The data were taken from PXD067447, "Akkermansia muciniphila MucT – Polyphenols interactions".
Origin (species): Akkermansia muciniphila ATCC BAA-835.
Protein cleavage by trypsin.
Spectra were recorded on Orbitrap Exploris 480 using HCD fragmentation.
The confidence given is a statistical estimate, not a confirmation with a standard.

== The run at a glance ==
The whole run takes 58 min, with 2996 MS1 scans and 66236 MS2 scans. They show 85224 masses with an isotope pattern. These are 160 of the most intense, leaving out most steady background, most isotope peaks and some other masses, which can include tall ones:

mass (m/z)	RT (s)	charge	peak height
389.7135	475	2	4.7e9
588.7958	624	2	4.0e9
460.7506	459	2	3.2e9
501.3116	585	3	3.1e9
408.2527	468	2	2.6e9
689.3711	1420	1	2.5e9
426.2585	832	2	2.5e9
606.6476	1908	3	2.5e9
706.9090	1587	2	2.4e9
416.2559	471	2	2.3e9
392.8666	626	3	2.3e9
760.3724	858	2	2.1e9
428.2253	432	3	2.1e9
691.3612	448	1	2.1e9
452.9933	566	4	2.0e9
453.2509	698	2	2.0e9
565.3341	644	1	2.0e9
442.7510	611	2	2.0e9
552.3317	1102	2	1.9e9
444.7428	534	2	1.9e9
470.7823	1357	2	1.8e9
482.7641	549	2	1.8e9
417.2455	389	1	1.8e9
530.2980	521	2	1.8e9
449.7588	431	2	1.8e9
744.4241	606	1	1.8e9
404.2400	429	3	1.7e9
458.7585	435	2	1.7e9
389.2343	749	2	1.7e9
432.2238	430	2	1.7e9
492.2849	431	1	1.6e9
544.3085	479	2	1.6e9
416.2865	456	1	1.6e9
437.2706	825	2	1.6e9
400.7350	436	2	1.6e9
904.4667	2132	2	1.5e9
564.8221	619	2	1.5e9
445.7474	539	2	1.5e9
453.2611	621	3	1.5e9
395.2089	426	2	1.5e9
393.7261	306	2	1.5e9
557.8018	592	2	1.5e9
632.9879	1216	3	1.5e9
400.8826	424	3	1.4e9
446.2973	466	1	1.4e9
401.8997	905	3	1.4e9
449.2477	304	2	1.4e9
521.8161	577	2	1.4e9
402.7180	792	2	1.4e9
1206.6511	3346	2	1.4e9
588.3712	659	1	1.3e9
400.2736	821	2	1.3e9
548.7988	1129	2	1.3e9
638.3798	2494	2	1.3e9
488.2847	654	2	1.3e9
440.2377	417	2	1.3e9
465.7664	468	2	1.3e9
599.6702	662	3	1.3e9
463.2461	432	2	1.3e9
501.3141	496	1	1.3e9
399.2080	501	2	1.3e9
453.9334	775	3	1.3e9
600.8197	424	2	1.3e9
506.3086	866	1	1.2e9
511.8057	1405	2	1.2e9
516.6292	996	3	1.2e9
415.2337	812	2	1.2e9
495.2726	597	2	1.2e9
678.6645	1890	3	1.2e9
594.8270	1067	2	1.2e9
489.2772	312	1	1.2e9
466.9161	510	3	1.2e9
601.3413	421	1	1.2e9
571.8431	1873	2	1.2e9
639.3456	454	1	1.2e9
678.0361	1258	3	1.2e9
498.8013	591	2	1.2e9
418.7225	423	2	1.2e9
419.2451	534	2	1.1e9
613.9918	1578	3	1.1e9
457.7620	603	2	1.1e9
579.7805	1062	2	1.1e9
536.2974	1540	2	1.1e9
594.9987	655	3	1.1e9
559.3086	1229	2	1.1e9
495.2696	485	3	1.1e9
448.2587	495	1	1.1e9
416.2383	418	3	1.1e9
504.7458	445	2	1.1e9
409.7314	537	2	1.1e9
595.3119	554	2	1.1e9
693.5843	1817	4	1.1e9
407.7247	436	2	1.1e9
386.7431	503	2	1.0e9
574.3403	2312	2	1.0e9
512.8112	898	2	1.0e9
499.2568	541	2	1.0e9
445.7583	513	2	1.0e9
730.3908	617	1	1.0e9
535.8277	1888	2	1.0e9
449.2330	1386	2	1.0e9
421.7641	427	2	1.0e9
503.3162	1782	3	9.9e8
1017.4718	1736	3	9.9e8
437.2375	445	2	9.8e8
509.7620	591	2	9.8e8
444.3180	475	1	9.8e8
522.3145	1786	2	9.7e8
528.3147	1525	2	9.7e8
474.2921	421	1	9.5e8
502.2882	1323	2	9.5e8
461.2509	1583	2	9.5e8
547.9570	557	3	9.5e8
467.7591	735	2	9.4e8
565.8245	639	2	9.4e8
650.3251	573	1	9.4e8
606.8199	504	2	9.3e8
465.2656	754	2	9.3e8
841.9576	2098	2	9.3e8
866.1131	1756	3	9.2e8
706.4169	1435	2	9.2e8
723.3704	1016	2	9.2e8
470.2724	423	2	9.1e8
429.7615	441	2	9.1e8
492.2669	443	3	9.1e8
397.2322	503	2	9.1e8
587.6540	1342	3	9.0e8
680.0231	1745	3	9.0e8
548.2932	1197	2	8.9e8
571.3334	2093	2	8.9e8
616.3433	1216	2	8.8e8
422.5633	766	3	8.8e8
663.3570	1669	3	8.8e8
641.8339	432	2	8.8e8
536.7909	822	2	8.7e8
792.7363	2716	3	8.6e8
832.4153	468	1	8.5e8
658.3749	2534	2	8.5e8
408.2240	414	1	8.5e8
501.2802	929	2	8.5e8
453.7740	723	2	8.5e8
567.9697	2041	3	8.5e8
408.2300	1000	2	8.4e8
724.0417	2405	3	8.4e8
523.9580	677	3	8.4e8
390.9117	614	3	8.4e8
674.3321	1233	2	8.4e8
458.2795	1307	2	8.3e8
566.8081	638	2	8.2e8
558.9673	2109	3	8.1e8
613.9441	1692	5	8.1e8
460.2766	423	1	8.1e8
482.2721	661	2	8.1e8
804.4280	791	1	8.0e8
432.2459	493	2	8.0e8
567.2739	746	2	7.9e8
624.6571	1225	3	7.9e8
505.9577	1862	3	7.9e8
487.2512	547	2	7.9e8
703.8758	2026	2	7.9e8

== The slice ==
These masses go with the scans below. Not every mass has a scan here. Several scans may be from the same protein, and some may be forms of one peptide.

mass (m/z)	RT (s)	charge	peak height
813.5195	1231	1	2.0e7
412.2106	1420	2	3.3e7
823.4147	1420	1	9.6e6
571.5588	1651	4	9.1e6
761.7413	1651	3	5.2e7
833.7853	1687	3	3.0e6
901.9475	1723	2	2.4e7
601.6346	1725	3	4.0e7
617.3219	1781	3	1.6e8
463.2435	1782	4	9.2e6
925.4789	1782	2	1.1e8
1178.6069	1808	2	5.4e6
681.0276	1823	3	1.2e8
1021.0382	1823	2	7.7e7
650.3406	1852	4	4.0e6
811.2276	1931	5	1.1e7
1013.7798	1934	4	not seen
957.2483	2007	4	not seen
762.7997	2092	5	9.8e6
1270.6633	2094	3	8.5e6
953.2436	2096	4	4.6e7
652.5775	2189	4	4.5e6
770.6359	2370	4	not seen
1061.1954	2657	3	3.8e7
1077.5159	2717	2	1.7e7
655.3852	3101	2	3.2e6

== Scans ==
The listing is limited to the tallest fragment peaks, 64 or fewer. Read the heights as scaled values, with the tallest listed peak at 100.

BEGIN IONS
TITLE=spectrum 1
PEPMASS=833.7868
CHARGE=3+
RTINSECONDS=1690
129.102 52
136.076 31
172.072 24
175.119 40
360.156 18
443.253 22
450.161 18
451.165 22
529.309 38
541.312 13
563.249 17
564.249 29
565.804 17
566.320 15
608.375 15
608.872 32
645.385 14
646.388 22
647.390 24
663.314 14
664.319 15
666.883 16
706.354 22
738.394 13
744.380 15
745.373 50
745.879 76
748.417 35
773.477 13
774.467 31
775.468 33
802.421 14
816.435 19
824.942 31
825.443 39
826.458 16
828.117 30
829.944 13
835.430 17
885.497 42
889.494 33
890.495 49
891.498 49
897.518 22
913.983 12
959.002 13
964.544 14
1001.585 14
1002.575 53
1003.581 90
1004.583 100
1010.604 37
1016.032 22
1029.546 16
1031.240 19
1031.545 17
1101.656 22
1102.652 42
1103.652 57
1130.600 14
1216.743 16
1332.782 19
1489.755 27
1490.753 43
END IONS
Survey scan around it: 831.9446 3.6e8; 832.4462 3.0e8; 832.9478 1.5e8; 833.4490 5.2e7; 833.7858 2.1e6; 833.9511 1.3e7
Best hit: VGITVNKNAIPFDTGSPMKPSGIR 90%
Identified fragments:
- 129.10: a2
- 175.12: y1
- 360.16: int. PFD
- 443.25: y8^2
- 529.31: y5
- 565.80: y11^2
- 745.37: y14^2
- 745.88: y14^2 M+1
- 828.12: prec-NH3^3
- 885.50: y8
- 897.52: b9
- 1010.60: b10
- 1029.55: y10
- 1130.60: y11
- 1489.76: y14
- 1490.75: y14 M+1

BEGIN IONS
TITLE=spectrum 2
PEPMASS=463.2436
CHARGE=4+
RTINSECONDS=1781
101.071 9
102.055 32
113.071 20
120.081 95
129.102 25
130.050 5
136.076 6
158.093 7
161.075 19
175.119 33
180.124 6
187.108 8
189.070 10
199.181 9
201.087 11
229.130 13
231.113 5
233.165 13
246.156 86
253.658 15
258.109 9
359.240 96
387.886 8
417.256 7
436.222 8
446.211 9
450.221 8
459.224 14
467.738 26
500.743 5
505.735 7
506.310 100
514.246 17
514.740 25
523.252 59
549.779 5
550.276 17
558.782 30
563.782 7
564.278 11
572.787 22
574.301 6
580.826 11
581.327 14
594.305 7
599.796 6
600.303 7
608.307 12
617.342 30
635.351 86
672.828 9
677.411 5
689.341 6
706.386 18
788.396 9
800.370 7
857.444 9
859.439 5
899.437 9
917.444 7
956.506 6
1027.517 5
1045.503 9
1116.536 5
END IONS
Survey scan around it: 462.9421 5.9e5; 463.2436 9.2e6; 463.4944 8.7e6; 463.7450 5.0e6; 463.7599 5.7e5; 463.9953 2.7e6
Best hit: GMKEKDVEQVAEFIAR 99%
Identified fragments:
- 101.07: immonium Q
- 102.06: immonium E
- 120.08: immonium F
- 158.09: y1-NH3
- 161.08: a2
- 175.12: y1
- 180.12: y3^2
- 189.07: b2
- 201.09: int. AE
- 229.13: y2-NH3
- 246.16: y2
- 253.66: y4^2
- 258.11: int. EQ
- 359.24: y3
- 446.21: b4
- 450.22: b8-H2O^2
- 459.22: b8^2
- 506.31: y4
- 514.25: b9-H2O^2
- 514.74: b9-NH3^2
- 523.25: b9^2
- 563.78: b10-H2O^2
- 564.28: b10-NH3^2
- 572.79: b10^2
- 574.30: b5
- 599.80: b11-NH3^2
- 600.30: b11-NH3^2 M+1
- 608.31: b11^2
- 617.34: y5-H2O
- 635.35: y5
- 672.83: b12^2
- 706.39: y6
- 788.40: b7
- 899.44: b8-H2O
- 917.44: b8
- 1045.50: b9

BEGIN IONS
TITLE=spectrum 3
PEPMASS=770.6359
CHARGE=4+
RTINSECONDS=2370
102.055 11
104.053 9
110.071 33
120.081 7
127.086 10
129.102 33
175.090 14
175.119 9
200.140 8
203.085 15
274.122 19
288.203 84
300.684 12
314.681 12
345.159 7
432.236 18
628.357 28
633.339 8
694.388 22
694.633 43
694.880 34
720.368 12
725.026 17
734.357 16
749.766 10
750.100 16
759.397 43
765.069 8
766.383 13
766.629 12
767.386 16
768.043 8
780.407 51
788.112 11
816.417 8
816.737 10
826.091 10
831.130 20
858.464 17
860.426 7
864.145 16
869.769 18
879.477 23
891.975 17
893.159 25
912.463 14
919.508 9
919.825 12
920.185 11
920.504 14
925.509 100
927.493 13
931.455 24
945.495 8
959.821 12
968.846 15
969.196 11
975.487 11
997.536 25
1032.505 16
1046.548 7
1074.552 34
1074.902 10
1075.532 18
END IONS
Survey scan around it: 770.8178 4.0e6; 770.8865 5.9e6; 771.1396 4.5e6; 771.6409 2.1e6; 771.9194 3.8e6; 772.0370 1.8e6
Best hit: AMAAKMAELGFRVVSNGTDNHVFMVDLR 90%
Identified fragments:
- 102.06: immonium E
- 104.05: immonium M
- 110.07: immonium H
- 120.08: immonium F
- 175.09: a2
- 175.12: y1
- 203.09: b2
- 274.12: b3
- 288.20: y2
- 345.16: b4
- 633.34: y5
- 734.36: b21^3
- 759.40: y20^3
- 766.38: prec-NH3^4
- 766.63: prec-NH3^4 M+1
- 767.39: b22^3
- 780.41: y6
- 826.09: y22^3
- 869.77: y23^3
- 879.48: y7
- 912.46: y24^3
- 931.46: b26^3
- 959.82: y26^3
- 975.49: b19^2
- 1032.51: b20^2

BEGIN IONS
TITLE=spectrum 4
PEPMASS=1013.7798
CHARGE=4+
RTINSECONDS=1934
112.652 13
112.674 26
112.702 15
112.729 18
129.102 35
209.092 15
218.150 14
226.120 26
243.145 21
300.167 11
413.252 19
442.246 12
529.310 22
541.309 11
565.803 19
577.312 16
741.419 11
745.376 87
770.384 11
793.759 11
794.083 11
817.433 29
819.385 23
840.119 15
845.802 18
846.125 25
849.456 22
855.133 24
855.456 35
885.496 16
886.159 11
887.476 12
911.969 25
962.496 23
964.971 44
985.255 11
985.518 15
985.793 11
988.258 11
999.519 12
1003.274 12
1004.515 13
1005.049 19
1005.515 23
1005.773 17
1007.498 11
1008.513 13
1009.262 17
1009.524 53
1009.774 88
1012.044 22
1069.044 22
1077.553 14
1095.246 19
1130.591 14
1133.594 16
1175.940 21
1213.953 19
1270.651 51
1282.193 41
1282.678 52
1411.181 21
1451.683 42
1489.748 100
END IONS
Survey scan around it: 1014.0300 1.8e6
Compared with scan 1, the neutral mass is about 1552.75 Da heavier. The peaks in common include scan 1's y5, y8, y11, y11^2, y14 and y14^2.
Best hit: NKGINGADAQEALDRVGITVNKNAIPFDTGSPMKPSGIR 90%
Identified fragments:
- 226.12: b2-NH3
- 243.15: b2
- 300.17: b3
- 413.25: b4
- 529.31: y5
- 565.80: y11^2
- 745.38: y14^2
- 770.38: b8
- 793.76: b23^3
- 817.43: b24^3
- 855.13: b25^3
- 885.50: y8
- 887.48: b26^3
- 911.97: b18^2
- 962.50: b19^2
- 985.52: y28^3
- 1008.51: b29^3
- 1009.26: prec-H2O^4
- 1009.52: prec-NH3^4
- 1009.77: prec-NH3^4 M+1
- 1012.04: b20^2
- 1069.04: b21^2
- 1130.59: y11
- 1175.94: y34^3
- 1213.95: y35^3
- 1270.65: y37^3
- 1282.19: b25^2
- 1489.75: y14

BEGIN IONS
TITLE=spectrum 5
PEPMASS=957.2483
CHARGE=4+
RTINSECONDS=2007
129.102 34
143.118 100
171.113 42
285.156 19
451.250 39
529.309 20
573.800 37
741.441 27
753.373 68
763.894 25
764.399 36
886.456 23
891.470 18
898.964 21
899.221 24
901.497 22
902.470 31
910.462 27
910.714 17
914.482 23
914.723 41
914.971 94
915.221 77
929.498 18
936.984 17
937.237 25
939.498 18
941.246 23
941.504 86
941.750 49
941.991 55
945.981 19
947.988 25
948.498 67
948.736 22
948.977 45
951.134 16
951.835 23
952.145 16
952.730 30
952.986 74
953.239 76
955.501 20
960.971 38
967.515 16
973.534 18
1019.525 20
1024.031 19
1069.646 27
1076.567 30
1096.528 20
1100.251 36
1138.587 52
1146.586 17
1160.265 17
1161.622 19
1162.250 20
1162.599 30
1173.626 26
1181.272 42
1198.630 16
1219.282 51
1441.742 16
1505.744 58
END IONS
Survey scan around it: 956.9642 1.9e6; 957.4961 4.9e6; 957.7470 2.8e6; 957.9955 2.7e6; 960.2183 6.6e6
Best hit: GINGADAQEALDRVGITVNKNAIPFDTGSPM[Oxidation]KPSGIR 90%
Identified fragments:
- 143.12: a2
- 171.11: b2
- 285.16: b3
- 451.25: y8^2
- 529.31: y5
- 573.80: y11^2
- 753.37: y14^2
- 901.50: y8
- 914.72: y35^4
- 914.97: y35^4 M+1
- 915.22: y35^4 M+2
- 929.50: y26^3
- 941.25: prec-CH4SO^4
- 941.50: prec-CH4SO^4 M+1
- 941.75: prec-CH4SO^4 M+2
- 947.99: b19^2
- 952.73: prec-H2O^4
- 952.99: prec-NH3^4
- 953.24: prec-NH3^4 M+1
- 1076.57: y30^3
- 1100.25: y31^3
- 1138.59: y32^3
- 1146.59: y11
- 1181.27: y34^3
- 1219.28: y35^3
- 1441.74: y14-CH4SO
- 1505.74: y14

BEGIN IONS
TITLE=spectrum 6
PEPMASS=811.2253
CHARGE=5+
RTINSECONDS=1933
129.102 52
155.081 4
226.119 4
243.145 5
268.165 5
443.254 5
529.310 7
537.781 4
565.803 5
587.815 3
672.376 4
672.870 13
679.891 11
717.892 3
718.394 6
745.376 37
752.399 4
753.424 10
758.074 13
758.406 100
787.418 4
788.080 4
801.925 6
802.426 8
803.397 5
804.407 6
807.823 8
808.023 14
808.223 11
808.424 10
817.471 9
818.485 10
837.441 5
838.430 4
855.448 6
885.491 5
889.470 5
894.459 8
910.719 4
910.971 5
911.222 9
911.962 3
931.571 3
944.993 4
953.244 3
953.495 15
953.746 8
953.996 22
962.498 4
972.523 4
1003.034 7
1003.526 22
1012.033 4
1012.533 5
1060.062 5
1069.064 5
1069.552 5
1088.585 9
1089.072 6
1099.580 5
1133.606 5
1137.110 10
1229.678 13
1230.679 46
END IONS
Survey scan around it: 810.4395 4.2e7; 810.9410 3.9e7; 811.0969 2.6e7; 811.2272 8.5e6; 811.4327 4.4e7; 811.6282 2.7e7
Same neutral mass as scan 4, at another charge and at about the same time. Recurring here: scan 4's b18^2, b19^2, b20^2, b21^2, y5, y8, y11^2 and y14^2.
Best hit: NKGINGADAQEALDRVGITVNKNAIPFDTGSPMKPSGIR 90%
Identified fragments:
- 226.12: b2-NH3
- 243.15: b2
- 443.25: y8^2
- 529.31: y5
- 565.80: y11^2
- 745.38: y14^2
- 801.93: y15^2
- 802.43: y15^2 M+1
- 807.82: prec-NH3^5
- 808.02: prec-NH3^5 M+1
- 808.22: prec-NH3^5 M+2
- 808.42: prec-NH3^5 M+3
- 837.44: y16^2
- 855.45: b17^2
- 885.49: y8
- 894.46: y17^2
- 911.96: b18^2
- 953.50: b19-H2O^2
- 954.00: b19-NH3^2
- 962.50: b19^2
- 972.52: y9
- 1003.03: b20-H2O^2
- 1003.53: b20-NH3^2
- 1012.03: b20^2
- 1012.53: y10-NH3
- 1060.06: b21-H2O^2
- 1069.06: b21^2

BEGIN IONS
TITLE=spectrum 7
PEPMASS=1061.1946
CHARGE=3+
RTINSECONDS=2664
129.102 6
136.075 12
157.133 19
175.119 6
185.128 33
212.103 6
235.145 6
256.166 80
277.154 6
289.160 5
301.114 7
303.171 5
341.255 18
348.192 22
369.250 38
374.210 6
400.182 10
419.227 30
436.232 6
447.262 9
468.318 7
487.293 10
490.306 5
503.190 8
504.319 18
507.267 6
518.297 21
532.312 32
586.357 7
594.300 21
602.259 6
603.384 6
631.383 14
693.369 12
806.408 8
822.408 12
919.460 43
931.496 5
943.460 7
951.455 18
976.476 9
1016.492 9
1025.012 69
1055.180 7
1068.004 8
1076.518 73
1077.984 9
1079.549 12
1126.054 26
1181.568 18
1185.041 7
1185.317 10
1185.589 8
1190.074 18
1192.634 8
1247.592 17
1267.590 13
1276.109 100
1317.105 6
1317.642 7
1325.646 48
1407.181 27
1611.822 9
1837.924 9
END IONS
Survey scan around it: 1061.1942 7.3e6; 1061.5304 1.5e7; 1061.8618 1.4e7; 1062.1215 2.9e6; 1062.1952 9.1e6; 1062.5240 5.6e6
Best hit: ALALYVGDQVCPNPEGFSQLKEEVSAFNR 99%
Identified fragments:
- 136.08: immonium Y
- 157.13: a2
- 175.12: y1
- 185.13: b2
- 212.10: int. PN
- 256.17: b3
- 277.15: int. LY
- 289.16: y2
- 301.11: int. GDQ
- 341.26: a4
- 348.19: int. ALY
- 369.25: b4
- 400.18: int. VGDQ
- 436.23: y3
- 447.26: int. ALYV
- 504.32: a5
- 507.27: y4
- 532.31: b5
- 594.30: y5
- 603.38: a6
- 631.38: b6
- 693.37: y6
- 806.41: y14^2
- 822.41: y7
- 919.46: y16^2
- 931.50: b9
- 951.46: y8
- 976.48: y17^2
- 1016.49: y18-NH3^2
- 1025.01: y18^2
- 1055.18: prec-H2O^3
- 1068.00: y19-NH3^2
- 1076.52: y19^2
- 1079.55: y9
- 1126.05: y20^2
- 1181.57: y21-NH3^2
- 1190.07: y21^2
- 1192.63: y10
- 1247.59: y22^2
- 1267.59: y23-NH3^2
- 1276.11: y23^2
- 1317.11: y24-NH3^2
- 1325.65: y24^2
- 1407.18: y25^2
- 1611.82: y14
- 1837.92: y16

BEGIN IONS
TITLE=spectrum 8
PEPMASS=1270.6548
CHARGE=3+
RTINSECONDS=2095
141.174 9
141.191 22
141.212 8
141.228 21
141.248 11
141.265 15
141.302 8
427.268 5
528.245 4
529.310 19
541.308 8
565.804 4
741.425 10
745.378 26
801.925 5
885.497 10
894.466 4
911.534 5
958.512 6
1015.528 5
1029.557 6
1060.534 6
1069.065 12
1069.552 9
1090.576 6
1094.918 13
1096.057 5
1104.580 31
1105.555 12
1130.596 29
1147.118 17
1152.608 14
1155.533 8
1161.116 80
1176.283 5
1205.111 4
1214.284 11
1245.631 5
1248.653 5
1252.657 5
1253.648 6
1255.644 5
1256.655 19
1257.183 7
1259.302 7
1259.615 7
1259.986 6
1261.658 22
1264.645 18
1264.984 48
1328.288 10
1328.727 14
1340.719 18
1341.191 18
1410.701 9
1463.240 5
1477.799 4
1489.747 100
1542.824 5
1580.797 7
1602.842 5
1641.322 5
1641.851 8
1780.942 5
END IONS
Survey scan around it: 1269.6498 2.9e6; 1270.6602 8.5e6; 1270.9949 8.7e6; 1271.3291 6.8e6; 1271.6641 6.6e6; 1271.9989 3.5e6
Relative to scan 5, this peptide measures about 16.02 Da lighter. The peaks in common include scan 5's y5. Moved by the same mass, divided by the ion's charge: scan 5's y14 to 1489.75, y14^2 to 745.38.
Best hit: GINGADAQEALDRVGITVNKNAIPFDTGSPMKPSGIR 90%
Identified fragments:
- 427.27: int. KNAI
- 528.25: b6
- 529.31: y5
- 565.80: y11^2
- 745.38: y14^2
- 801.93: y15^2
- 885.50: y8
- 894.47: y17^2
- 958.51: y18^2
- 1015.53: y19^2
- 1029.56: y10
- 1060.53: b21-NH3^2
- 1069.07: b21^2
- 1096.06: b22-NH3^2
- 1104.58: b22^2
- 1130.60: y11
- 1152.61: b23-NH3^2
- 1155.53: b12
- 1161.12: b23^2
- 1245.63: y12
- 1264.65: prec-H2O^3
- 1264.98: prec-NH3^3
- 1410.70: b14
- 1463.24: b29^2
- 1477.80: y28^2
- 1489.75: y14
- 1580.80: b16
- 1602.84: y15
- 1641.32: b32^2
- 1641.85: y31^2
- 1780.94: b18

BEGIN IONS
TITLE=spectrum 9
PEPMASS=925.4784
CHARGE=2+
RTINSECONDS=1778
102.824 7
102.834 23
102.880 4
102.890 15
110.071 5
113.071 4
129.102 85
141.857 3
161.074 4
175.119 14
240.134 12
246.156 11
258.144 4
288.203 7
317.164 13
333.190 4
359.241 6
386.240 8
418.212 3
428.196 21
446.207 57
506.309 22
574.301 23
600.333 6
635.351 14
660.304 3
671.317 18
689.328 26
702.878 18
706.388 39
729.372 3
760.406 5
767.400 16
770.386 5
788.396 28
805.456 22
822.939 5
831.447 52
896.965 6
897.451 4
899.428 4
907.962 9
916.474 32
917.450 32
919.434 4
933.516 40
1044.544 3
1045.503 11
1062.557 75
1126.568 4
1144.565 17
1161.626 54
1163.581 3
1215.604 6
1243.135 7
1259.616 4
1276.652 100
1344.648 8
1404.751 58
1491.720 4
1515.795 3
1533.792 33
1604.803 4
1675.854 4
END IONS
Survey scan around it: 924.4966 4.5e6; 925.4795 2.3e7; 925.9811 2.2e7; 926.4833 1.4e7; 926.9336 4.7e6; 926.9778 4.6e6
The same neutral mass as scan 2, in a different charge state and at about the same time. Shared peaks include scan 2's b7, b9, y1, y2, y3, y4, y5 and y6.
Best hit: GMKEKDVEQVAEFIAR 99%
Identified fragments:
- 161.07: a2
- 175.12: y1
- 240.13: int. KE-H2O
- 246.16: y2
- 258.14: int. KE
- 317.16: b3
- 359.24: y3
- 386.24: int. KEK
- 418.21: a4
- 428.20: b4-H2O
- 446.21: b4
- 506.31: y4
- 574.30: b5
- 635.35: y5
- 671.32: b6-H2O
- 689.33: b6
- 702.88: y12^2
- 706.39: y6
- 760.41: a7
- 767.40: y13^2
- 770.39: b7-H2O
- 788.40: b7
- 805.46: y7
- 822.94: y14-NH3^2
- 831.45: y14^2
- 896.97: y15^2
- 899.43: b8-H2O
- 916.47: prec-H2O^2
- 933.52: y8
- 1044.54: y9-H2O
- 1045.50: b9
- 1062.56: y9
- 1144.57: b10
- 1161.63: y10
- 1215.60: b11
- 1259.62: y11-NH3
- 1276.65: y11
- 1344.65: b12
- 1404.75: y12
- 1491.72: b13
- 1533.79: y13
- 1604.80: b14

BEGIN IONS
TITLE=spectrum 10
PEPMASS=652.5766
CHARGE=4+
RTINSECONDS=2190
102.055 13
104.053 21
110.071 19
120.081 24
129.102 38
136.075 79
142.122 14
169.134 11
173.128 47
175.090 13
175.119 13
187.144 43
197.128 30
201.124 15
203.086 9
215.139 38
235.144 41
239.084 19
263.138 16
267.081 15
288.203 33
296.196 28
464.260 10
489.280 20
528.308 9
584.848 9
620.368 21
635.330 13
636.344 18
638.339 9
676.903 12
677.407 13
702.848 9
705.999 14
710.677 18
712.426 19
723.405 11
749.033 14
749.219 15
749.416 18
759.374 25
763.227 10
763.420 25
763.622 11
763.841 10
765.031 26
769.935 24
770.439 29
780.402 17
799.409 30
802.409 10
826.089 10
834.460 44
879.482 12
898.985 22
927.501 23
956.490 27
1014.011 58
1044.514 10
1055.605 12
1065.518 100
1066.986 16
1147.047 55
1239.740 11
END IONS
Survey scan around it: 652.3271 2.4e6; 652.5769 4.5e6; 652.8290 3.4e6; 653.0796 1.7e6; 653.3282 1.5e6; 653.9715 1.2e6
Compared with scan 3, the neutral mass is about 472.24 Da lighter. Recurring here: scan 3's y1, y2, y6, y7 and y22^3. Shifted by that mass, divided by the ion's charge: that scan's y26^3 to 802.41 (y21^3 here).
Best hit: MAELGFRVVSNGTDNHVFMVDLR 90%
Identified fragments:
- 102.06: immonium E
- 104.05: immonium M
- 110.07: immonium H
- 120.08: immonium F
- 175.09: a2
- 175.12: y1
- 203.09: b2
- 288.20: y2
- 759.37: y13^2
- 780.40: y6
- 802.41: y21^3
- 826.09: y22^3
- 879.48: y7
- 1044.51: y18-H2O^2

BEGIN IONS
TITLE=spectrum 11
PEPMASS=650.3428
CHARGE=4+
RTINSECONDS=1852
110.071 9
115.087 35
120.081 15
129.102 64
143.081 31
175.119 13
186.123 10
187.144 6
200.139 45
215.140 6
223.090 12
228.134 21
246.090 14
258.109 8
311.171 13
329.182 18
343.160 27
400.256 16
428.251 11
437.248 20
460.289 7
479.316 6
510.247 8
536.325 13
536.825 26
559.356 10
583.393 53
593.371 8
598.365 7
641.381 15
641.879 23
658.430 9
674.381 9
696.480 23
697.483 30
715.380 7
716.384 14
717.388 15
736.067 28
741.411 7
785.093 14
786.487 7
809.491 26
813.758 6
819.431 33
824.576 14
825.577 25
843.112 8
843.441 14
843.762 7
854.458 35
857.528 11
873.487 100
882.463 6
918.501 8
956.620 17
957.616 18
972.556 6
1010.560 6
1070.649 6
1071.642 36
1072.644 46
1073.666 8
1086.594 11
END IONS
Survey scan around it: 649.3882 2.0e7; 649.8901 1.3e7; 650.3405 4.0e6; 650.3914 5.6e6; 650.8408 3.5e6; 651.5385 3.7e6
Best hit: AACFGEALKPEFKDYAAQVVKNAK 99%
Identified fragments:
- 115.09: a2
- 120.08: immonium F
- 129.10: y1-H2O
- 143.08: b2
- 200.14: y2-H2O
- 246.09: b3
- 258.11: int. GEA
- 460.29: y4
- 559.36: y5
- 658.43: y6
- 736.07: y20^3
- 741.41: y13^2
- 785.09: y21^3
- 786.49: y7
- 819.43: y22^3
- 843.11: y23^3
- 843.44: y23^3 M+1
- 854.46: y15^2
- 857.53: y8
- 918.50: y16^2
- 1010.56: y18^2
Probable second peptide in the scan: NIDMKIPLVVR (2+), giving y1 175.12, b2 228.13, b3 343.16, y5 583.39, y6 696.48, b6 715.38, y7 824.58

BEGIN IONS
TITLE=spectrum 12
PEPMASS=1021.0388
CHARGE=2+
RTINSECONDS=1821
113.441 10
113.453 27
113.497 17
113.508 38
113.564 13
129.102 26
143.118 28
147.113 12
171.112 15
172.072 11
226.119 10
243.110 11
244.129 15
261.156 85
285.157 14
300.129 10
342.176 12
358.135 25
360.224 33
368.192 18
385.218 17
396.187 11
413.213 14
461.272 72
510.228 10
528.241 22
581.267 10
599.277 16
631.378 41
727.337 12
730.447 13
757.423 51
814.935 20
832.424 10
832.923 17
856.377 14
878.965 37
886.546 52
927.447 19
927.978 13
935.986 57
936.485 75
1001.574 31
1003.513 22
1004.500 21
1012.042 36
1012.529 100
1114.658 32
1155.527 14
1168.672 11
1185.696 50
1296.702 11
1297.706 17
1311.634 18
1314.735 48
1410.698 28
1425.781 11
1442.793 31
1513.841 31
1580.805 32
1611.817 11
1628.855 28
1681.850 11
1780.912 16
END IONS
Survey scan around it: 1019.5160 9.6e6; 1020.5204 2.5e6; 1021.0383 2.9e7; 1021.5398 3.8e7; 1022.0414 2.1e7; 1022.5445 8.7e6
Against scan 8, this peptide measures about 1768.88 Da lighter. Recurring here: scan 8's b6, b12, b14, b16 and b18. Moved by the same mass, divided by the ion's charge: scan 8's y31^2 to 757.42 (y14^2 here).
Best hit: GINGADAQEALDRVGITVNK 99%
Identified fragments:
- 129.10: y1-H2O
- 143.12: a2
- 147.11: y1
- 171.11: b2
- 172.07: int. NG
- 243.11: int. NGA
- 244.13: y2-NH3
- 261.16: y2
- 285.16: b3
- 342.18: b4
- 358.14: int. NGAD
- 360.22: y3
- 385.22: a5
- 396.19: b5-NH3
- 413.21: b5
- 461.27: y4
- 510.23: b6-H2O
- 528.24: b6
- 581.27: b7-H2O
- 599.28: b7
- 631.38: y6
- 727.34: b8
- 730.45: y7
- 757.42: y14^2
- 814.94: y15^2
- 832.42: b17-H2O^2
- 832.92: b17-NH3^2
- 856.38: b9
- 878.97: y17^2
- 886.55: y8
- 935.99: y18^2
- 936.49: y18^2 M+1
- 1001.57: y9
- 1012.04: prec-H2O^2
- 1012.53: prec-NH3^2
- 1114.66: y10
- 1155.53: b12
- 1168.67: y11-NH3
- 1185.70: y11
- 1297.71: y12-NH3
- 1311.63: b13
- 1314.74: y12
- 1410.70: b14
- 1425.78: y13-NH3
- 1442.79: y13
- 1513.84: y14
- 1580.81: b16
- 1611.82: y15-NH3
- 1628.86: y15
- 1681.85: b17
- 1780.91: b18

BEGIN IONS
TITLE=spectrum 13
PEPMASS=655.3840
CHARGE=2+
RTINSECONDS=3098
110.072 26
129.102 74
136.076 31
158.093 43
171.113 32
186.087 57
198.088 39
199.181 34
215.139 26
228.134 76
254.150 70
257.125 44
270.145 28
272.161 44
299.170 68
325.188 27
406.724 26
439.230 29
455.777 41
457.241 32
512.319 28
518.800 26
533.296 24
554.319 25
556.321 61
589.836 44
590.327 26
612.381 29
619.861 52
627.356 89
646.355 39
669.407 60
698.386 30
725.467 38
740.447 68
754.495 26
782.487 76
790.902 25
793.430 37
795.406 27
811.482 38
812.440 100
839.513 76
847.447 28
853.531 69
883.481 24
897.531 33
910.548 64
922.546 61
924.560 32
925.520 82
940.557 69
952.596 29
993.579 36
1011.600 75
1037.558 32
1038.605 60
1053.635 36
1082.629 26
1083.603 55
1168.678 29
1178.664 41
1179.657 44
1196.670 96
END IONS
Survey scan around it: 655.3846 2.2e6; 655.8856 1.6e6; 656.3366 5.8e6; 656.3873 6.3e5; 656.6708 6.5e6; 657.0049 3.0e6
Best hit: IGTLLARYKM[Oxidation]K 60%
Identified fragments:
- 129.10: y1-H2O
- 136.08: immonium Y
- 171.11: b2
- 254.15: b3-H2O
- 272.16: b3
- 406.72: y6^2
- 589.84: y10-H2O^2
- 590.33: y10-NH3^2
- 725.47: b7
- 795.41: y6-NH3
- 812.44: y6
- 925.52: y7
- 1038.61: y8
- 1178.66: y10-H2O
- 1179.66: y10-NH3
- 1196.67: y10

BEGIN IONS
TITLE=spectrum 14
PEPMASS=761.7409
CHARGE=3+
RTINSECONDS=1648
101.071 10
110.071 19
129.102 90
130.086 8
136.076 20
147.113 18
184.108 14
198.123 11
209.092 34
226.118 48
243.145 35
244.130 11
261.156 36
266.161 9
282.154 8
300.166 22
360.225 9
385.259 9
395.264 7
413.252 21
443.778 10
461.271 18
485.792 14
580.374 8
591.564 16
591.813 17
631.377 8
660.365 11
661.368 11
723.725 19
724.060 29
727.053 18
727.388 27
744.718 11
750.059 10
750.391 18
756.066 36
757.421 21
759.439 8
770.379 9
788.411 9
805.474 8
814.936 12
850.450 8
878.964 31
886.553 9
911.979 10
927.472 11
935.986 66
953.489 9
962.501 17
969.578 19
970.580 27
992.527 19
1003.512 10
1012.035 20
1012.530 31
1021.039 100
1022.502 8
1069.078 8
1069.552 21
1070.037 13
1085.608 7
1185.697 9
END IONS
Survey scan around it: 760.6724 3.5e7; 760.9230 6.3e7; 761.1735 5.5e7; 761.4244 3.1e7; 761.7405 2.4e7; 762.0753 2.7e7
Against scan 12, the neutral mass is about 242.14 Da heavier. Recurring here: scan 12's y4, y6, y8, y11, y14^2, y15^2, y17^2 and y18^2. Shifted by that mass: that scan's b2 to 413.25 (b4 here), b6 to 770.38 (b8 here).
Best hit: NKGINGADAQEALDRVGITVNK 99%
Identified fragments:
- 101.07: immonium Q
- 129.10: y1-H2O
- 130.09: y1-NH3
- 147.11: y1
- 198.12: b4-H2O^2
- 226.12: b2-NH3
- 243.15: b2
- 244.13: y2-NH3
- 261.16: y2
- 282.15: b3-H2O
- 300.17: b3
- 360.23: y3
- 385.26: a4
- 413.25: b4
- 443.78: y8^2
- 461.27: y4
- 631.38: y6
- 723.73: y21^3
- 724.06: y21^3 M+1
- 756.07: prec-NH3^3
- 757.42: y14^2
- 770.38: b8
- 814.94: y15^2
- 850.45: y16^2
- 878.96: y17^2
- 886.55: y8
- 911.98: b18^2
- 927.47: y18-NH3^2
- 935.99: y18^2
- 953.49: b19-H2O^2
- 962.50: b19^2
- 992.53: y19^2
- 1003.51: b20-NH3^2
- 1012.04: b20^2
- 1012.53: y20-NH3^2
- 1021.04: y20^2
- 1185.70: y11

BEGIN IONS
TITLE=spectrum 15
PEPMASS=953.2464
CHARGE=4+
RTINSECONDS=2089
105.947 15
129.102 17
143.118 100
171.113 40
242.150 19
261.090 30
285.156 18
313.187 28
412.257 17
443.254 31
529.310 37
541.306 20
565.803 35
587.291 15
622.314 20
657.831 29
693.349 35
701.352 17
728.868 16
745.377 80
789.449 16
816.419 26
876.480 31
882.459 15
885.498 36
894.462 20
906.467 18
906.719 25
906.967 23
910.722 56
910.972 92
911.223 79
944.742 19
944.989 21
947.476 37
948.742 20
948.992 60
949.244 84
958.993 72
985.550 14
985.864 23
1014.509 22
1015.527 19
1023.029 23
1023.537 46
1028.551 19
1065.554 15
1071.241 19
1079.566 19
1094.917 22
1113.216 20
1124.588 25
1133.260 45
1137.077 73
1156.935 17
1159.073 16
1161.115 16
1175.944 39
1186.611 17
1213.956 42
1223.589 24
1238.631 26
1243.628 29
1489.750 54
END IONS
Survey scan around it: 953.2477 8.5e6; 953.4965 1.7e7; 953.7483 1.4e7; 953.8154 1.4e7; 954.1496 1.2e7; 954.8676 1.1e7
The same neutral mass as scan 8, in a different charge state and at about the same time. The peaks in common include that scan's b23^2, y5, y8, y11^2, y14, y14^2, y17^2 and y19^2.
Best hit: GINGADAQEALDRVGITVNKNAIPFDTGSPMKPSGIR 90%
Identified fragments:
- 143.12: a2
- 171.11: b2
- 285.16: b3
- 443.25: y8^2
- 529.31: y5
- 565.80: y11^2
- 745.38: y14^2
- 882.46: b18-NH3^2
- 885.50: y8
- 894.46: y17^2
- 910.72: y35^4
- 910.97: y35^4 M+1
- 911.22: y35^4 M+2
- 948.74: prec-H2O^4
- 948.99: prec-NH3^4
- 949.24: prec-NH3^4 M+1
- 1015.53: y19^2
- 1028.55: y29^3
- 1071.24: y30^3
- 1094.92: y31^3
- 1133.26: y32^3
- 1156.94: y33^3
- 1161.12: b23^2
- 1175.94: y34^3
- 1213.96: y35^3
- 1489.75: y14
Probable second peptide in the scan: VAAAVETSDKEAAAAAYNTFSSAVDKAAK (3+), giving b3 242.15, b4 313.19, b5 412.26, y8 789.45, y9 876.48

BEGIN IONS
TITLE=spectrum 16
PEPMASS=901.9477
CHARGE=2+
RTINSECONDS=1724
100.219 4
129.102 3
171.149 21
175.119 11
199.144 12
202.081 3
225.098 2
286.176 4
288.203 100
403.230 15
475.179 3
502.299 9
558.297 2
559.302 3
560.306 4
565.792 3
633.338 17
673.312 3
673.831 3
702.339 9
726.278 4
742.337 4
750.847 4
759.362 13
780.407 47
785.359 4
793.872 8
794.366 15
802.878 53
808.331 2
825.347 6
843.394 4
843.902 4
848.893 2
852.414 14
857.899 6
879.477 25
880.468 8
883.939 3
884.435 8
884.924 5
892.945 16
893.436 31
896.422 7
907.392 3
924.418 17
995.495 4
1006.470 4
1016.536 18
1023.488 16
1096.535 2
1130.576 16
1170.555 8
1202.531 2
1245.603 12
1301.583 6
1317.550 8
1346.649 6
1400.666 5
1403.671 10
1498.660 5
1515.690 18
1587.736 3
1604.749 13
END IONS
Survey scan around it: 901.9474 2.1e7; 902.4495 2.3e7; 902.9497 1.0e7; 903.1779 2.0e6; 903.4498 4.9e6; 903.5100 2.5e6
Relative to scan 10, the neutral mass is about 804.40 Da lighter. The peaks in common include that scan's y1, y2, y6, y7 and y13^2.
Best hit: VVSNGTDNHVFMVDLR 99%
Identified fragments:
- 171.15: a2
- 175.12: y1
- 199.14: b2
- 202.08: int. SN
- 286.18: b3
- 288.20: y2
- 403.23: y3
- 502.30: y4
- 565.79: y9^2
- 633.34: y5
- 673.31: b7
- 673.83: y11^2
- 702.34: y12^2
- 750.85: y13-NH3^2
- 759.36: y13^2
- 780.41: y6
- 793.87: y14-H2O^2
- 794.37: y14-NH3^2
- 802.88: y14^2
- 843.90: y15-NH3^2
- 852.41: y15^2
- 879.48: y7
- 892.95: prec-H2O^2
- 893.44: prec-NH3^2
- 896.42: a9
- 907.39: b9-NH3
- 924.42: b9
- 995.50: a10
- 1016.54: y8
- 1023.49: b10
- 1130.58: y9
- 1170.56: b11
- 1245.60: y10
- 1301.58: b12
- 1346.65: y11
- 1400.67: b13
- 1403.67: y12
- 1498.66: b14-NH3
- 1515.69: b14
- 1587.74: y14-NH3
- 1604.75: y14

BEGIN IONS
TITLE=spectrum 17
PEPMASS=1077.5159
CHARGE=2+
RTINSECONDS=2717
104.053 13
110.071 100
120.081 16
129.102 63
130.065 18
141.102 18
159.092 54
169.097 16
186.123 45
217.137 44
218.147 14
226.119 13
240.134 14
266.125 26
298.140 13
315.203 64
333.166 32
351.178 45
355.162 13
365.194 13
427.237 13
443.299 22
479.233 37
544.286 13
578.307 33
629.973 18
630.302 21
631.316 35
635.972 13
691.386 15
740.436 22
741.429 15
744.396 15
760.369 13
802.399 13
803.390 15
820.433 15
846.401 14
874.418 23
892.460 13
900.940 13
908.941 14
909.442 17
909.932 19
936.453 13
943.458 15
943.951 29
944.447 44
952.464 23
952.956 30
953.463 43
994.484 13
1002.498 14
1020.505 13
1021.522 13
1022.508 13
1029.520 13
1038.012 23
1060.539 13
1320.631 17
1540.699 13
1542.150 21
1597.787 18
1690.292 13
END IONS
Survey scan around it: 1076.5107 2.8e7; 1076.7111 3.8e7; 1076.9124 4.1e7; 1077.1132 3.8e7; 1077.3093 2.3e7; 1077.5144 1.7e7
Best hit: unknown

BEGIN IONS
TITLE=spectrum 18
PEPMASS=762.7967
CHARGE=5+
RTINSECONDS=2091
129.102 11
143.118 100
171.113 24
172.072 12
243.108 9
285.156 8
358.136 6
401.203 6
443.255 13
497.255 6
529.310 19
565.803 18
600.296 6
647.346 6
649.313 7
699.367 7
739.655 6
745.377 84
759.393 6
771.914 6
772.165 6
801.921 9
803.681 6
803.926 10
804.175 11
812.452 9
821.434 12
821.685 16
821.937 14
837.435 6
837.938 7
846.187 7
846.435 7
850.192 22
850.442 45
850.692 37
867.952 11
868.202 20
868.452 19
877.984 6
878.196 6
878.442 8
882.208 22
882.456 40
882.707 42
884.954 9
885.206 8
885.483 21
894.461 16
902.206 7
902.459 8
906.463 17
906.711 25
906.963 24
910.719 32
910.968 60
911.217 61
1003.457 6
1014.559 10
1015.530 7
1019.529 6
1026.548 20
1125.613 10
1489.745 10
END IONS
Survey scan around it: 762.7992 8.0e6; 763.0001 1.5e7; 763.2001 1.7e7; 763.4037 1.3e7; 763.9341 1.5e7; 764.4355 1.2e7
Same neutral mass as scan 8, at another charge and at about the same time. Recurring here: scan 8's y5, y11^2, y14, y14^2, y15^2, y17^2 and y19^2.
Best hit: GINGADAQEALDRVGITVNKNAIPFDTGSPMKPSGIR 90%
Identified fragments:
- 143.12: a2
- 171.11: b2
- 243.11: int. NGA
- 285.16: b3
- 358.14: int. NGAD
- 443.26: y8^2
- 497.26: y14^3
- 529.31: y5
- 565.80: y11^2
- 745.38: y14^2
- 759.39: prec-NH3^5
- 801.92: y15^2
- 837.44: y16^2
- 837.94: y16^2 M+1
- 882.46: b18-NH3^2
- 894.46: y17^2
- 1015.53: y19^2
- 1489.75: y14
Probable second peptide in the scan: ATDLVDVIVSGPDPK (2+), giving b4 401.20, y6 600.30, y7 699.37, y8 812.45, y10 1026.55, y11 1125.61

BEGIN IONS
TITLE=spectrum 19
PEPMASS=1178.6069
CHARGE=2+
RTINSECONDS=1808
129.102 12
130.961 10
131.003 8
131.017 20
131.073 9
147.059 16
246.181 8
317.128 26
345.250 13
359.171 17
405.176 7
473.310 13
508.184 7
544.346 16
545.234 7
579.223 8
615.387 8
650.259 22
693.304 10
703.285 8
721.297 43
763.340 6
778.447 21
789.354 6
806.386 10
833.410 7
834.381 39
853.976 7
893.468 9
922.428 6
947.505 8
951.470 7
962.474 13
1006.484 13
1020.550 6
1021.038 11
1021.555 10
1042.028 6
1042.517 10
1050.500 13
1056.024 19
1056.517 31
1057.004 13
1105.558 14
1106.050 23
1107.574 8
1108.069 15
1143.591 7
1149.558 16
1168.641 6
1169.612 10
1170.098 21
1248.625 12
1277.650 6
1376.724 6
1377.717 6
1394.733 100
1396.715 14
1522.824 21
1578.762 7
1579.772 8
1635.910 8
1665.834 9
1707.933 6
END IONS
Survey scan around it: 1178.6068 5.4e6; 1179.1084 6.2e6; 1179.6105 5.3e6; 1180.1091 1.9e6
Best hit: AAC[Propionamide]FGEALKPEFKDYAAQVVK 75%
Identified fragments:
- 129.10: y1-H2O
- 246.18: y2
- 317.13: b3
- 345.25: y3
- 405.18: int. FGEA
- 473.31: y4
- 508.18: int. C[Propionamide]FGE
- 544.35: y5
- 615.39: y6
- 650.26: b6
- 693.30: a7
- 703.29: b7-H2O
- 721.30: b7
- 778.45: y7
- 806.39: a8
- 834.38: b8
- 853.98: y15^2
- 893.47: y8
- 962.47: b9
- 1006.48: b18^2
- 1020.55: y18^2
- 1056.02: b19^2
- 1056.52: b19^2 M+1
- 1105.56: b20^2
- 1107.57: y19^2
- 1108.07: y19^2 M+1
- 1168.64: y10
- 1170.10: prec-NH3^2
- 1376.72: y12-H2O
- 1377.72: y12-NH3
- 1394.73: y12
- 1522.82: y13
- 1578.76: b14
- 1579.77: b14 M+1
- 1635.91: y14

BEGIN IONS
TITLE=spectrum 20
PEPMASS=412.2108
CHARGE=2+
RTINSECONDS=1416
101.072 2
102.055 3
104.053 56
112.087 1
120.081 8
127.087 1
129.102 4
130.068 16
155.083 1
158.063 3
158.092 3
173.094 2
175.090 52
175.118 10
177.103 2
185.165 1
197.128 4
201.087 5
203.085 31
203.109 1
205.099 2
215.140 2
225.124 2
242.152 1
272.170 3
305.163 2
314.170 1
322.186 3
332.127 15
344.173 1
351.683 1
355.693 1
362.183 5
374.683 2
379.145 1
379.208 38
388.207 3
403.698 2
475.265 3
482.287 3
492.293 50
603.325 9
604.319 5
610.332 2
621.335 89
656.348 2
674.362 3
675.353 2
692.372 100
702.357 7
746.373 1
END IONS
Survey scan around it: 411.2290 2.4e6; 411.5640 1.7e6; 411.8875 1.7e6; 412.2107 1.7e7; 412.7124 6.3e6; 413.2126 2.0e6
Best hit: MAELGFR 99%
Identified fragments:
- 102.06: immonium E
- 104.05: immonium M
- 112.09: immonium R-NH3
- 120.08: immonium F
- 158.09: y1-NH3
- 173.09: int. AE-CO
- 175.09: a2
- 175.12: y1
- 177.10: int. GF-CO
- 201.09: int. AE
- 203.09: b2
- 205.10: int. GF
- 305.16: y2-NH3
- 314.17: int. AEL
- 322.19: y2
- 332.13: b3
- 362.18: y3-NH3
- 379.21: y3
- 403.70: prec-NH3^2
- 475.27: y4-NH3
- 492.29: y4
- 603.33: y5-H2O
- 621.34: y5
- 674.36: y6-H2O
- 692.37: y6

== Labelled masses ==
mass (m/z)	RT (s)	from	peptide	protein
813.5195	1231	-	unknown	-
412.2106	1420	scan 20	MAELGFR	glyA
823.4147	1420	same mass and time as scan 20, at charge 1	MAELGFR	glyA
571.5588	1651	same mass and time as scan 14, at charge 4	NKGINGADAQEALDRVGITVNK	glyA
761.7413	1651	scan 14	NKGINGADAQEALDRVGITVNK	glyA
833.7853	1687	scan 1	VGITVNKNAIPFDTGSPMKPSGIR	glyA
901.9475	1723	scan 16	VVSNGTDNHVFMVDLR	glyA
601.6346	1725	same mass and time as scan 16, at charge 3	VVSNGTDNHVFMVDLR	glyA
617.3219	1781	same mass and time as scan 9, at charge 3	GMKEKDVEQVAEFIAR	glyA
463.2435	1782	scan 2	GMKEKDVEQVAEFIAR	glyA
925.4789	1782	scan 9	GMKEKDVEQVAEFIAR	glyA
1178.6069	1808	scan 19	AAC[Propionamide]FGEALKPEFKDYAAQVVK (uncertain)	glyA, if the peptide is right
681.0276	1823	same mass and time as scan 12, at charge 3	GINGADAQEALDRVGITVNK	glyA
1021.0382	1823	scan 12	GINGADAQEALDRVGITVNK	glyA
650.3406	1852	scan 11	AACFGEALKPEFKDYAAQVVKNAK	glyA
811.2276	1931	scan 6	NKGINGADAQEALDRVGITVNKNAIPFDTGSPMKPSGIR	glyA
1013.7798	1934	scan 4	NKGINGADAQEALDRVGITVNKNAIPFDTGSPMKPSGIR	glyA
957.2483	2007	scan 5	GINGADAQEALDRVGITVNKNAIPFDTGSPM[Oxidation]KPSGIR	glyA
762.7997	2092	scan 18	GINGADAQEALDRVGITVNKNAIPFDTGSPMKPSGIR	glyA
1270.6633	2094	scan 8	GINGADAQEALDRVGITVNKNAIPFDTGSPMKPSGIR	glyA
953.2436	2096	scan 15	GINGADAQEALDRVGITVNKNAIPFDTGSPMKPSGIR	glyA
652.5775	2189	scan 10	MAELGFRVVSNGTDNHVFMVDLR	glyA
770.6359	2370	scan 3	AMAAKMAELGFRVVSNGTDNHVFMVDLR	glyA
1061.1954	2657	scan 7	ALALYVGDQVCPNPEGFSQLKEEVSAFNR	glyA
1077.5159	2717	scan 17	unknown	-
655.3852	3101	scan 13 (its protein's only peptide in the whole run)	IGTLLARYKM[Oxidation]K (uncertain)	Uncharacterized protein (A0A6N2RLQ2), if the peptide is right (rests on one peptide)

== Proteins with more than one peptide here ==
- Scans 1, 2, 3, 4, 5, 6, 7, 8, 9, 10, 11, 12, 14, 15, 16, 18 and 20: 12 peptides of Serine hydroxymethyltransferase (glyA, B2UM06). These scans cover residues 416-506 and 516-560 of its 566 residues. Scan 19 may belong here too.